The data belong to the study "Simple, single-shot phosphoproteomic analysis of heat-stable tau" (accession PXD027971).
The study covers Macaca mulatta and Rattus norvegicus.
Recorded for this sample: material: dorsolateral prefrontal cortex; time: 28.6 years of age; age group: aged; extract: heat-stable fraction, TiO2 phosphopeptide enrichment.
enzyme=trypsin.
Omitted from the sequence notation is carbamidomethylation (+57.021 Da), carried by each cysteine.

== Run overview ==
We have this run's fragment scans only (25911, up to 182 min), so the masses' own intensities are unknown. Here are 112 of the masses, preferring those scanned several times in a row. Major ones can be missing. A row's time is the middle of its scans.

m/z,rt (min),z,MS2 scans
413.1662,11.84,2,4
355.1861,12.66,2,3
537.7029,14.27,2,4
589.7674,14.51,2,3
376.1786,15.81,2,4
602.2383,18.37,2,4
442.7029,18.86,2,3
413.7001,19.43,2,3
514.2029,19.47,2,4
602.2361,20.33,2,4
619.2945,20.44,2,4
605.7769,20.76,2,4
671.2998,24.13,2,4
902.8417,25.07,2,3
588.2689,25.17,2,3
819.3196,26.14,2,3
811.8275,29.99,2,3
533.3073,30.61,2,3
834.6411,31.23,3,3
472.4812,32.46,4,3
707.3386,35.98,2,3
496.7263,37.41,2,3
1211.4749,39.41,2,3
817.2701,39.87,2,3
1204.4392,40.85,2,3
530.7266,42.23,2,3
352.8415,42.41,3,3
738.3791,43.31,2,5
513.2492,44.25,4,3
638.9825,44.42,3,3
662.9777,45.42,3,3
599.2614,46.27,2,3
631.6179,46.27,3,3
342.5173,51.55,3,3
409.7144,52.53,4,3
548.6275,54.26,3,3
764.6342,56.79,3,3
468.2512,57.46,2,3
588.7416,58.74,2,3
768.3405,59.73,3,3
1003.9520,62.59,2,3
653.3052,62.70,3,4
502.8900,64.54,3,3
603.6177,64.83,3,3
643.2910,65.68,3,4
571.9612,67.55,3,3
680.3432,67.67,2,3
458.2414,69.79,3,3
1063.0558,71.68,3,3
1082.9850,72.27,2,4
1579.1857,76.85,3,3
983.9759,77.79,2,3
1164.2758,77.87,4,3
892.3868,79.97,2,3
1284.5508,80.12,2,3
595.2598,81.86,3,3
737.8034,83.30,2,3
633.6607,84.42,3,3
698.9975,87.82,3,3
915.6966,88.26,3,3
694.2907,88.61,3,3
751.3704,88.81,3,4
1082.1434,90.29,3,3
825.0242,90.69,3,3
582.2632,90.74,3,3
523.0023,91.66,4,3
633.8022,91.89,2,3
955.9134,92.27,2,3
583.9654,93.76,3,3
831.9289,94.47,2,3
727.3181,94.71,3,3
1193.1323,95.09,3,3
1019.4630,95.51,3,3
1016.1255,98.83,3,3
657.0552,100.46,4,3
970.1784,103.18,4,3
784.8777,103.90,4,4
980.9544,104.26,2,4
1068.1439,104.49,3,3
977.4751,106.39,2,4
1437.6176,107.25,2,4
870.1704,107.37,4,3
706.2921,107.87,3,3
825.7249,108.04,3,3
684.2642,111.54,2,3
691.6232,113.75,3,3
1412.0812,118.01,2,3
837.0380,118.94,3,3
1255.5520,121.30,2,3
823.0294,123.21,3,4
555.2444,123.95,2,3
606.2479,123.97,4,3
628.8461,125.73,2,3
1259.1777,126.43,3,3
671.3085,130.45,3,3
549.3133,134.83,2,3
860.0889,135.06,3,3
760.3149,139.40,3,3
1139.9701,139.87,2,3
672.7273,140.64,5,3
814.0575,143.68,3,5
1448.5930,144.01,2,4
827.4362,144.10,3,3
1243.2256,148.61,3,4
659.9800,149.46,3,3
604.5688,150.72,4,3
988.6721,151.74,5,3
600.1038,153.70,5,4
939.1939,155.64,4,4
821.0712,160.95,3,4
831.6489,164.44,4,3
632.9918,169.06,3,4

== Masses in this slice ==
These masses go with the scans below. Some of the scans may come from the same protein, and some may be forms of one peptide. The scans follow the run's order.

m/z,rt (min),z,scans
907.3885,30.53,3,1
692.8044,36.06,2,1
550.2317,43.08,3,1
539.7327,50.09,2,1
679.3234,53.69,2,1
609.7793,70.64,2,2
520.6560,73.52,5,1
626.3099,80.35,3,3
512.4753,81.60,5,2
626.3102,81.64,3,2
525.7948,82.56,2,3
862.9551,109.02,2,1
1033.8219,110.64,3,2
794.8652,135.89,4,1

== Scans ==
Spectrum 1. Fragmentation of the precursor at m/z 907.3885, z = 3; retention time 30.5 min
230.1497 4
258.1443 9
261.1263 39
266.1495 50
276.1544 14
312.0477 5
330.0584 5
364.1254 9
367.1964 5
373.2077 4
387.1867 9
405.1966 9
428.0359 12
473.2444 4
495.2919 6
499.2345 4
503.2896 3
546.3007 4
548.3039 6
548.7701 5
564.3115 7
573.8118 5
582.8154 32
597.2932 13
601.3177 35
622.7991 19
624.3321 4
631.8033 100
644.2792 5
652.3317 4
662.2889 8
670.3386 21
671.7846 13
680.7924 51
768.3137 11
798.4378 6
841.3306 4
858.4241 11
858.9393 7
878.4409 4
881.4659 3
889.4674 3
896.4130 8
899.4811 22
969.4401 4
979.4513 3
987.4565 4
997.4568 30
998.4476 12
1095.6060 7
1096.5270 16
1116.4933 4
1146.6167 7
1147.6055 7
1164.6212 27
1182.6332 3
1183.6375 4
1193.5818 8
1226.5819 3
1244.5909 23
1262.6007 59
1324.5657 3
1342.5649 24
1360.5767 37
Top hit: none found

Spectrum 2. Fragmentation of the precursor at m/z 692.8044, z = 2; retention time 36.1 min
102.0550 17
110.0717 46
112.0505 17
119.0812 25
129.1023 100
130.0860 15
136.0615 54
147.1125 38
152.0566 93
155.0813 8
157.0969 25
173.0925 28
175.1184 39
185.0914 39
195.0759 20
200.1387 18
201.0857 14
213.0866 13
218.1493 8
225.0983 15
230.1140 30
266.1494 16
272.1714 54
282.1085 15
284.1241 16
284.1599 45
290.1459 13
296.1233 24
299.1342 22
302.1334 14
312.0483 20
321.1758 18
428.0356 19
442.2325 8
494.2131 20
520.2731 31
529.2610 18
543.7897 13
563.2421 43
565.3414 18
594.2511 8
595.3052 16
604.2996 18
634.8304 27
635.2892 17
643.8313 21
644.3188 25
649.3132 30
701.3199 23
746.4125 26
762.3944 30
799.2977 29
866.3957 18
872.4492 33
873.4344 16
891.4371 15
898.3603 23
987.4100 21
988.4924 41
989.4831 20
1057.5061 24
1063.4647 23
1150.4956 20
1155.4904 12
Top hit: TQS(ph)PELEAQSSK
ID confidence: 0.99
Could also be: n/a
Source protein: Zinc finger protein 768 (ZNF768, H9FZV6)
Annotation:
ion	m/z
y(1)	147.1125
y(3)	321.1758
y(5)	520.2731
y(6)	649.3132
y(7)	762.3944
y(8)	891.4371
y(9)	988.4924
y(10)	1155.4904
b(2)	230.1140
y(1)-H2O	129.1023
y(1)-NH3	130.0860
y(8)-H2O	873.4344
y(10)-H3PO4	1057.5061
y(10)-H3PO4++	529.2610
b(2)-NH3	213.0866
b(3)-H3PO4	299.1342
immonium E	102.0550

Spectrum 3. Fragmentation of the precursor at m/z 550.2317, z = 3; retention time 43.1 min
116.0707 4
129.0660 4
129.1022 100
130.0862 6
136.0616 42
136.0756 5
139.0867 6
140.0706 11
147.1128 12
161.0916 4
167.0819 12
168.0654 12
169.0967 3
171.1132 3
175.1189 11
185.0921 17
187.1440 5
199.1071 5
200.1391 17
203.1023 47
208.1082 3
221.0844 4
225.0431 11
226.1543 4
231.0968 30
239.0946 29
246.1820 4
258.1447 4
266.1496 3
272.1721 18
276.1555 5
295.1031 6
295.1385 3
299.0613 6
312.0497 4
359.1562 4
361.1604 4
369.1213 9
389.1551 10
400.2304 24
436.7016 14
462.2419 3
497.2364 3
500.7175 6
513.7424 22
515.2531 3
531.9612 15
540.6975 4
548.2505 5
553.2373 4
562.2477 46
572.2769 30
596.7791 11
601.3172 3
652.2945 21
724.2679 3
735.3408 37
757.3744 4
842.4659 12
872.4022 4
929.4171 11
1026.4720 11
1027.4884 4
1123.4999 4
Top hit: TEQPS(ph)PGHYGDQPR
ID confidence: 0.99
Could also be: n/a
Source protein: SRY-box transcription factor 8 (SOX8, A0A5F7ZVH3)
Annotation:
ion	m/z
y(1)	175.1189
y(2)	272.1721
y(3)	400.2304
y(4)	515.2531
y(5)	572.2769
y(6)	735.3408
y(7)	872.4022
y(7)++	436.7016
y(8)	929.4171
y(9)	1026.4720
y(9)++	513.7424
b(2)	231.0968
b(3)	359.1562
y(10)-H3PO4++	548.2505
y(11)-H3PO4++	596.7791
a(2)	203.1023
immonium Y	136.0756

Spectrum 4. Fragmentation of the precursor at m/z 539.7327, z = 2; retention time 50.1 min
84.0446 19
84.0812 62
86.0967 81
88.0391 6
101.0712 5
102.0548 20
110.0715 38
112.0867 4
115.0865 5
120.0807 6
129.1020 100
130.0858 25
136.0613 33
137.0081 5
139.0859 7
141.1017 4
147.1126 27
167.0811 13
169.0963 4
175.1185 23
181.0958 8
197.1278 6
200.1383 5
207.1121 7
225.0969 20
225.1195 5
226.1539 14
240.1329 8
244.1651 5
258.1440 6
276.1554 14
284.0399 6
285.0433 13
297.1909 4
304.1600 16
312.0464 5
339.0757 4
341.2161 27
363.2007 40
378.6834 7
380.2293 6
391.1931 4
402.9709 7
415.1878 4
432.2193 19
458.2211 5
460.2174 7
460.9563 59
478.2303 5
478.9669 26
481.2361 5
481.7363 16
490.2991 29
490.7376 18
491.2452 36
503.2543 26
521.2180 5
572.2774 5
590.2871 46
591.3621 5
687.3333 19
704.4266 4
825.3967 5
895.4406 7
Top hit: (pyro)-QLS(ph)PSAQER
ID confidence: 0.99
Could also be: n/a
Source protein: Ankyrin repeat domain 24 (EBI3, A0A5F8AAM2)
Annotation:
ion	m/z
y(1)	175.1185
y(2)	304.1600
y(3)	432.2193
y(4)	503.2543
y(5)	590.2871
y(6)	687.3333
b(2)	225.1195
y(3)-NH3	415.1878
y(5)-H2O	572.2774
y(7)-H3PO4++	378.6834
b(2)-H2O	207.1121
b(4)-H3PO4	391.1931
b(5)-H3PO4	478.2303
a(1)	84.0446
a(2)	197.1278
p-H3PO4++	490.7376
immonium L/I	86.0967
immonium Q	101.0712
immonium E	102.0548
immonium R-NH3	112.0867

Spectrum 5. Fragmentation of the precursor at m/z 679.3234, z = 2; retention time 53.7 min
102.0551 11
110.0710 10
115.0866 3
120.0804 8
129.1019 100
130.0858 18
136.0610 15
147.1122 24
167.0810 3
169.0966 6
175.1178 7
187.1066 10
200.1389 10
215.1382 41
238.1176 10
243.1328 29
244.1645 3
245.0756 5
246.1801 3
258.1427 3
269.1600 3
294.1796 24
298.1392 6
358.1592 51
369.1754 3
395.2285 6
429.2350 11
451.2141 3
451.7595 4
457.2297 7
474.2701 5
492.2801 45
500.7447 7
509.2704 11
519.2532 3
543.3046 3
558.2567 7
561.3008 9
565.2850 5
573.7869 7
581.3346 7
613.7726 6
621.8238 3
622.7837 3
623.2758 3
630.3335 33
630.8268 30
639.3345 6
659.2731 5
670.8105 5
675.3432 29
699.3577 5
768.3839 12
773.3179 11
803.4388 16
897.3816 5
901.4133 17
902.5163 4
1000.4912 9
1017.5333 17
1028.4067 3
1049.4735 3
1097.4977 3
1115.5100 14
Top hit: LEDVKNS(ph)PTFK
ID confidence: 0.99
Could also be: n/a
Source protein: Protein N8 (EGK_19068, G7MZM0)
Annotation:
ion	m/z
y(1)	147.1122
y(2)	294.1796
y(3)	395.2285
y(4)	492.2801
y(5)	659.2731
y(6)	773.3179
y(7)	901.4133
y(7)++	451.2141
y(8)	1000.4912
y(8)++	500.7447
y(9)	1115.5100
y(9)++	558.2567
y(10)++	622.7837
b(2)	243.1328
b(3)	358.1592
b(4)	457.2297
b(6)	699.3577
y(1)-H2O	129.1019
y(1)-NH3	130.0858
y(4)-H2O	474.2701
y(5)-H3PO4	561.3008
y(6)-H3PO4	675.3432
y(7)-H3PO4	803.4388
y(8)-H3PO4	902.5163
y(8)-H3PO4++	451.7595
y(9)-H3PO4	1017.5333
y(9)-H2O	1097.4977
y(9)-H3PO4++	509.2704
y(10)-H3PO4++	573.7869
y(10)-H2O++	613.7726
b(7)-H3PO4	768.3839
a(2)	215.1382
a(4)	429.2350
p-H3PO4++	630.3335
p-NH3++	670.8105
internal ED	245.0756
immonium E	102.0551
immonium F	120.0804

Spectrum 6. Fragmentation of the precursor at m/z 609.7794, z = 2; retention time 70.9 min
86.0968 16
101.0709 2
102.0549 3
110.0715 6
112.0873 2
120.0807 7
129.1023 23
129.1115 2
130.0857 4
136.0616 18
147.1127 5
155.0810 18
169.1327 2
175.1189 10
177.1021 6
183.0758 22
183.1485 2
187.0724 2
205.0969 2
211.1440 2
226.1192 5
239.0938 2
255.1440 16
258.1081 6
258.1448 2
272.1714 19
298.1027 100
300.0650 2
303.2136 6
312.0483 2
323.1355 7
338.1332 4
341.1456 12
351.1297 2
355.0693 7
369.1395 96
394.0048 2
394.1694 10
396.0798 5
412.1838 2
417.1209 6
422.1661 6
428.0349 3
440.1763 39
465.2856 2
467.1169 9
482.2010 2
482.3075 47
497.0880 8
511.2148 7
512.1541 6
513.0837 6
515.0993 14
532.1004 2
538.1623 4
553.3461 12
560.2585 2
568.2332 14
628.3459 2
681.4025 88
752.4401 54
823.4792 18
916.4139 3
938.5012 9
Top hit: (ac)-S(ph)ADAAAGAPLPR
ID confidence: 0.99
Could also be: n/a
Source protein: Na(+)/H(+) exchange regulatory cofactor NHE-RF1 (NHERF1, F6TPX1)
Annotation:
ion	m/z
y(1)	175.1189
y(2)	272.1714
y(4)	482.3075
y(5)	553.3461
y(7)	681.4025
y(8)	752.4401
y(9)	823.4792
y(10)	938.5012
b(3)	396.0798
b(4)	467.1169
y(2)-NH3	255.1440
y(4)-NH3	465.2856
b(2)-H3PO4	183.0758
b(3)-H3PO4	298.1027
b(4)-H3PO4	369.1395
b(5)-H3PO4	440.1763
b(6)-H3PO4	511.2148
b(7)-H3PO4	568.2332
internal PL-CO	183.1485
internal AD	187.0724
internal PL	211.1440
internal GAP	226.1192
internal ADA	258.1081
immonium L/I	86.0968
immonium R-NH3	112.0873

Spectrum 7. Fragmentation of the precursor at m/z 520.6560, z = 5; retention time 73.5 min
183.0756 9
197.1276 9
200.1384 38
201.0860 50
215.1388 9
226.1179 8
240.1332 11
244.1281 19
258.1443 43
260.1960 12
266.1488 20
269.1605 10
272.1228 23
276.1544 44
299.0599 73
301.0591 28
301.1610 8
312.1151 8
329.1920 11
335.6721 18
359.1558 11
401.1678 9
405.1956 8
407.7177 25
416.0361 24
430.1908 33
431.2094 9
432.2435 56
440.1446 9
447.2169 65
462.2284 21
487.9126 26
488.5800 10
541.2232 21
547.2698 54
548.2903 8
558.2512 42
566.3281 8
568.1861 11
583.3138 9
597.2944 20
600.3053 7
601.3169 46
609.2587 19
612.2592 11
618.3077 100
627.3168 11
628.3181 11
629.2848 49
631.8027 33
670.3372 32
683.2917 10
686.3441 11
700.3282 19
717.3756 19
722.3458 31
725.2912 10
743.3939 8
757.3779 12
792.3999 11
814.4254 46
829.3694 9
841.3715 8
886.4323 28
Top hit: unknown

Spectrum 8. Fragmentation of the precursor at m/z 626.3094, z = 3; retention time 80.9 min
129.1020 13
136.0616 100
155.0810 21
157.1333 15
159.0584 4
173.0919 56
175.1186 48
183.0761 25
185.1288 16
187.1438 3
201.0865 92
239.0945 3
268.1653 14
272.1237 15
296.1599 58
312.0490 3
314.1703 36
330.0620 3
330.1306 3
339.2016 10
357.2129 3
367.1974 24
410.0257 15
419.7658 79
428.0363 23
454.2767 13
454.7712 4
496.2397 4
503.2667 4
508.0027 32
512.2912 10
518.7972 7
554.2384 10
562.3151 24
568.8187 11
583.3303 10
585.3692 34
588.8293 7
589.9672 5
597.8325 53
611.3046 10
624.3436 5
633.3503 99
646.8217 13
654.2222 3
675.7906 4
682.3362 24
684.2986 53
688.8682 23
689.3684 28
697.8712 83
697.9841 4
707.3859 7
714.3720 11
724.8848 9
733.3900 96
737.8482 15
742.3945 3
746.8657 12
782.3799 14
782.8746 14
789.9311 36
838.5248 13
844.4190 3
Top hit: EALAEAASES(ph)PRPTLVR
ID confidence: 0.99
Could also be: n/a
Source protein: Na(+)/H(+) exchange regulatory cofactor NHE-RF1 (NHERF1, F6TPX1)
Annotation:
ion	m/z
y(1)	175.1186
y(5)	585.3692
y(7)	838.5248
y(7)++	419.7658
y(8)++	503.2667
y(10)++	611.3046
y(11)++	646.8217
y(12)++	682.3362
y(13)++	746.8657
y(14)++	782.3799
b(2)	201.0865
b(3)	314.1703
y(8)-H3PO4++	454.2767
y(9)-H3PO4++	518.7972
y(10)-H3PO4++	562.3151
y(11)-H3PO4++	597.8325
y(12)-H3PO4++	633.3503
y(13)-H3PO4++	697.8712
y(13)-H2O++	737.8482
y(14)-H3PO4++	733.3900
y(15)-H3PO4++	789.9311
b(2)-H2O	183.0761
b(3)-H2O	296.1599
b(4)-H2O	367.1974
b(5)-H2O	496.2397
a(2)	173.0919
internal AL-CO	157.1333
internal AL	185.1288
internal AEA	272.1237
y(14)++ 13C	782.8746

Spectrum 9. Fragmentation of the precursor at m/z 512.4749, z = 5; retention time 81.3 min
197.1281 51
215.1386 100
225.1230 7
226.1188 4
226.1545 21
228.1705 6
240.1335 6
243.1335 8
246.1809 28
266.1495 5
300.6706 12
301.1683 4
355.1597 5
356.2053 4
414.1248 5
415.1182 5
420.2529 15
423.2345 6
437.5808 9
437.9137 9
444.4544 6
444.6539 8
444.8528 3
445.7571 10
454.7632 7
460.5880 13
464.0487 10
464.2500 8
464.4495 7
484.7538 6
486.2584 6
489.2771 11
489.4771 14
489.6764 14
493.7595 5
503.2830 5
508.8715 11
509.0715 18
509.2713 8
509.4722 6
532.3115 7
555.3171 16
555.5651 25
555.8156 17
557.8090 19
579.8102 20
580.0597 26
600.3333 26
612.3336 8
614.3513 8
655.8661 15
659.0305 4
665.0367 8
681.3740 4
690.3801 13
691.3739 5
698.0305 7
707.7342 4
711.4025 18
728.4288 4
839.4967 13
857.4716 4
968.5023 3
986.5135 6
Top hit: unidentified

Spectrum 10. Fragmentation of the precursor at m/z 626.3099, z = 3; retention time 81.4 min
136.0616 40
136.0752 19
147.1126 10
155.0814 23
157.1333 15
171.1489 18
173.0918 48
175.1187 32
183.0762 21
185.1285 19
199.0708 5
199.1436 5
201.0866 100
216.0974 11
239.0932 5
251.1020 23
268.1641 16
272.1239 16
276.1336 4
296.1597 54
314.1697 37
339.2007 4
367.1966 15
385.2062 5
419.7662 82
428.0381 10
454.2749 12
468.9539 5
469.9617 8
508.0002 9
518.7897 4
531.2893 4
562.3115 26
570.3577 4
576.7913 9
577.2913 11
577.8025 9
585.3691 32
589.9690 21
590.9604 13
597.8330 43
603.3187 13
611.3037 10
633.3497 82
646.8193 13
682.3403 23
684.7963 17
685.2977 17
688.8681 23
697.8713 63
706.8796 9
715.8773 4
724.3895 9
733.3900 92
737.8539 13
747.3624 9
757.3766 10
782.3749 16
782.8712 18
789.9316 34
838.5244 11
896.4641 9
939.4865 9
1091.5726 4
The same precursor as scan 8. Shared peaks include that scan's y(1), y(5), y(7), y(7)++, y(10)++, y(11)++, y(12)++ and y(14)++.
Top hit: EALAEAASES(ph)PRPTLVR
ID confidence: 0.98
Could also be: n/a
Source protein: Na(+)/H(+) exchange regulatory cofactor NHE-RF1 (NHERF1, F6TPX1)
Annotation:
ion	m/z
y(1)	175.1187
y(5)	585.3691
y(7)	838.5244
y(7)++	419.7662
y(10)++	611.3037
y(11)++	646.8193
y(12)++	682.3403
y(14)++	782.3749
b(2)	201.0866
b(3)	314.1697
b(4)	385.2062
y(8)-H3PO4++	454.2749
y(9)-H3PO4++	518.7897
y(10)-H3PO4++	562.3115
y(11)-H3PO4++	597.8330
y(12)-H3PO4++	633.3497
y(13)-H3PO4++	697.8713
y(13)-H2O++	737.8539
y(14)-H3PO4++	733.3900
y(15)-H3PO4++	789.9316
b(2)-H2O	183.0762
b(3)-H2O	296.1597
b(4)-H2O	367.1966
a(2)	173.0918
internal AL-CO	157.1333
internal AL	185.1285
internal AEA	272.1239
y(14)++ 13C	782.8712

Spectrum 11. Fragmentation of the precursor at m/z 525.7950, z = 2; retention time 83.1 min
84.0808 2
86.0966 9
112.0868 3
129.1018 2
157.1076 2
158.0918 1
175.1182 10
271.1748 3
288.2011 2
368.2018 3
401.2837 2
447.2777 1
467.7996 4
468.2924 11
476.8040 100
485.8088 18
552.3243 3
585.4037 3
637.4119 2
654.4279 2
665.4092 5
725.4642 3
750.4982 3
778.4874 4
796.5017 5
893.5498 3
Top hit: RAAS(ph)ALLLR
ID confidence: 0.99
Could also be: n/a
Source protein: Iron-sulfur cluster assembly enzyme ISCU (ISCU, A0A1D5RCM1)
Annotation:
ion	m/z
y(1)	175.1182
y(2)	288.2011
y(3)	401.2837
y(5)	585.4037
y(1)-H2O	157.1076
y(1)-NH3	158.0918
y(2)-NH3	271.1748
y(6)-H3PO4	654.4279
y(7)-H3PO4	725.4642
y(8)-H3PO4	796.5017
b(4)-H3PO4	368.2018
b(6)-H3PO4	552.3243
b(7)-H3PO4	665.4092
b(8)-H3PO4	778.4874
p-H3PO4++	476.8040
immonium L/I	86.0966
immonium R-NH3	112.0868

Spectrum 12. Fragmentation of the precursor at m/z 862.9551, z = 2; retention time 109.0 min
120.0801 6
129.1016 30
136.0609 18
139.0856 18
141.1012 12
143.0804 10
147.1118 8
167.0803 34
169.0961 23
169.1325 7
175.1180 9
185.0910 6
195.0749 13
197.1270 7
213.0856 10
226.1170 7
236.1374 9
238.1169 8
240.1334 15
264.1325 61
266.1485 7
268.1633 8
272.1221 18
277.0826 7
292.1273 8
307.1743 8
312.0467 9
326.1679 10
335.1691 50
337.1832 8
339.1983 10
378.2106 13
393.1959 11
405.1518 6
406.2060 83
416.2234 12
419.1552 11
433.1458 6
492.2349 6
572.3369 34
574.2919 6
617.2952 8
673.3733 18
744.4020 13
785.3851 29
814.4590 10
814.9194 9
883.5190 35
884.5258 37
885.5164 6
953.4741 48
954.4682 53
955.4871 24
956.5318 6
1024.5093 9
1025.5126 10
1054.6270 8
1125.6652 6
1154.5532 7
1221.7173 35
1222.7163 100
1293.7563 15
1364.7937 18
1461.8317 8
Top hit: S(ph)PPAAPAVAPLTPASLGK
ID confidence: 0.99
Could also be: n/a
Source protein: Pannexin (PANX, G7N4D9)
Annotation:
ion	m/z
y(1)	147.1118
y(6)	572.3369
y(9)	883.5190
y(13)	1221.7173
b(4)	433.1458
y(1)-H2O	129.1016
b(2)-H3PO4	167.0803
b(3)-H3PO4	264.1325
b(4)-H3PO4	335.1691
b(5)-H3PO4	406.2060
b(7)-H3PO4	574.2919
b(9)-H3PO4	744.4020
a(4)	405.1518
internal PAA	240.1334
internal PPA	266.1485
internal PAV	268.1633
internal PPAA	337.1832
internal APAV	339.1983
y(9) 13C	884.5258

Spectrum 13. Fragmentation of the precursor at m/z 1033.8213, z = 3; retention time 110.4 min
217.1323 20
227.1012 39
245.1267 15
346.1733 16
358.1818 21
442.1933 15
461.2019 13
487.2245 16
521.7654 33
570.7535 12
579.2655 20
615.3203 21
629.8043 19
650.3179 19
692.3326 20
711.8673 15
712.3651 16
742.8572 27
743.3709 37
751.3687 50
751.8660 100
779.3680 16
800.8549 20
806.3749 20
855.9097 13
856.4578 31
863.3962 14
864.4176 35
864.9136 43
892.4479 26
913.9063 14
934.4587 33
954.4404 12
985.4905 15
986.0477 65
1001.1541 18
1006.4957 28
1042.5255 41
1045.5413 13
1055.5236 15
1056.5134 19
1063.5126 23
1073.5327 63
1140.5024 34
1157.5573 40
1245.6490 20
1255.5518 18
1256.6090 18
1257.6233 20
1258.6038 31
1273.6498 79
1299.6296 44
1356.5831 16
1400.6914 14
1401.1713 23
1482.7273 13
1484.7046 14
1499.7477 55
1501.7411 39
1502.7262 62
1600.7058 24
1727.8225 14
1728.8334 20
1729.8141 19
Top hit: VTPSQEHLNGPLPEPFTN(deam)GEIQKENS(ph)R
ID confidence: 0.90
Could also be: n/a
Source protein: Na(+)/H(+) exchange regulatory cofactor NHE-RF1 (NHERF1, F6TPX1)
Annotation:
ion	m/z
y(7)	954.4404
y(9)	1140.5024
y(9)++	570.7535
y(10)	1255.5518
y(11)	1356.5831
y(13)	1600.7058
y(13)++	800.8549
y(15)++	913.9063
b(7)	779.3680
b(8)	892.4479
b(9)	1006.4957
b(10)	1063.5126
b(12)	1273.6498
b(14)	1499.7477
y(3)-H3PO4	358.1818
y(4)-H3PO4	487.2245
y(5)-H3PO4	615.3203
y(6)-H3PO4	743.3709
y(7)-H3PO4	856.4578
y(8)-H3PO4	985.4905
y(9)-H3PO4	1042.5255
y(9)-H3PO4++	521.7654
y(10)-H3PO4	1157.5573
y(11)-H3PO4	1258.6038
y(11)-H3PO4++	629.8043
y(13)-H3PO4	1502.7262
y(13)-H3PO4++	751.8660
y(15)-H3PO4	1728.8334
y(15)-H3PO4++	864.9136
y(19)-H3PO4++	1055.5236
y(25)-H3PO4++	1401.1713
b(12)-NH3	1256.6090
b(14)-NH3	1482.7273
a(7)	751.3687
p-H3PO4+++	1001.1541
internal PF-CO	217.1323
internal PE	227.1012
internal PF	245.1267
internal PFT	346.1733
internal PSQE	442.1933
internal PFTN(deam)	461.2019
internal PSQEHL	692.3326
b(12)-NH3 13C	1257.6233

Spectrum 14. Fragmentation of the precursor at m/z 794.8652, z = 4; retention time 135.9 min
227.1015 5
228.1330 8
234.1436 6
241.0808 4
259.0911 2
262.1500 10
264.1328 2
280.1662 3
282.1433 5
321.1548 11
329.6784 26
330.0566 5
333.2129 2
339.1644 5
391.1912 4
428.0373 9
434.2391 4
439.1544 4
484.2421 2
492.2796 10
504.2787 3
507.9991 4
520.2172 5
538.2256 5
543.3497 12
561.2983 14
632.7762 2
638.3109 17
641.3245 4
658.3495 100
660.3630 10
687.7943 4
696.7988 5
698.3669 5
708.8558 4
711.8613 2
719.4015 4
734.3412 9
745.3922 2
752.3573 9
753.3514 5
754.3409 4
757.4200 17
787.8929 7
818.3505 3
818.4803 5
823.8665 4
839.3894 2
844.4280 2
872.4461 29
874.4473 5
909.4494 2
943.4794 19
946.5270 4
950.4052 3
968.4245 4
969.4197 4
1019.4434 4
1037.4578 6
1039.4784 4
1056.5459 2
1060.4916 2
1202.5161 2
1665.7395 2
Top hit: not identified

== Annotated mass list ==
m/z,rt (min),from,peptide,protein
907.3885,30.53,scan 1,unassigned,-
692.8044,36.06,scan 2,TQS(ph)PELEAQSSK,ZNF768
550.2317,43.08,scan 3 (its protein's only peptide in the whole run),TEQPS(ph)PGHYGDQPR,SOX8 (rests on one peptide)
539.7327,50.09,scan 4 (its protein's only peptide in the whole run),(pyro)-QLS(ph)PSAQER,EBI3 (rests on one peptide)
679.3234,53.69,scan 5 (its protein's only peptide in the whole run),LEDVKNS(ph)PTFK,Protein N8 (G7MZM0) (rests on one peptide)
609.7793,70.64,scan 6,(ac)-S(ph)ADAAAGAPLPR,NHERF1
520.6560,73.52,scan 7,unassigned,-
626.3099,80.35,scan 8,EALAEAASES(ph)PRPTLVR,NHERF1
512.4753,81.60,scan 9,unassigned,-
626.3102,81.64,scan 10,EALAEAASES(ph)PRPTLVR,NHERF1
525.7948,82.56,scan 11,RAAS(ph)ALLLR,ISCU
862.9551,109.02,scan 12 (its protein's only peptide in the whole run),S(ph)PPAAPAVAPLTPASLGK,PANX (rests on one peptide)
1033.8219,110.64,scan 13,VTPSQEHLNGPLPEPFTN(deam)GEIQKENS(ph)R,NHERF1
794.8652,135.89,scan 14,unassigned,-

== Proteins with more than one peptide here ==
- Scans 6, 8, 10 and 13: 3 peptides of Na(+)/H(+) exchange regulatory cofactor NHE-RF1 (NHERF1, F6TPX1). These scans cover residues 2-13 and 273-316 of its 387 residues.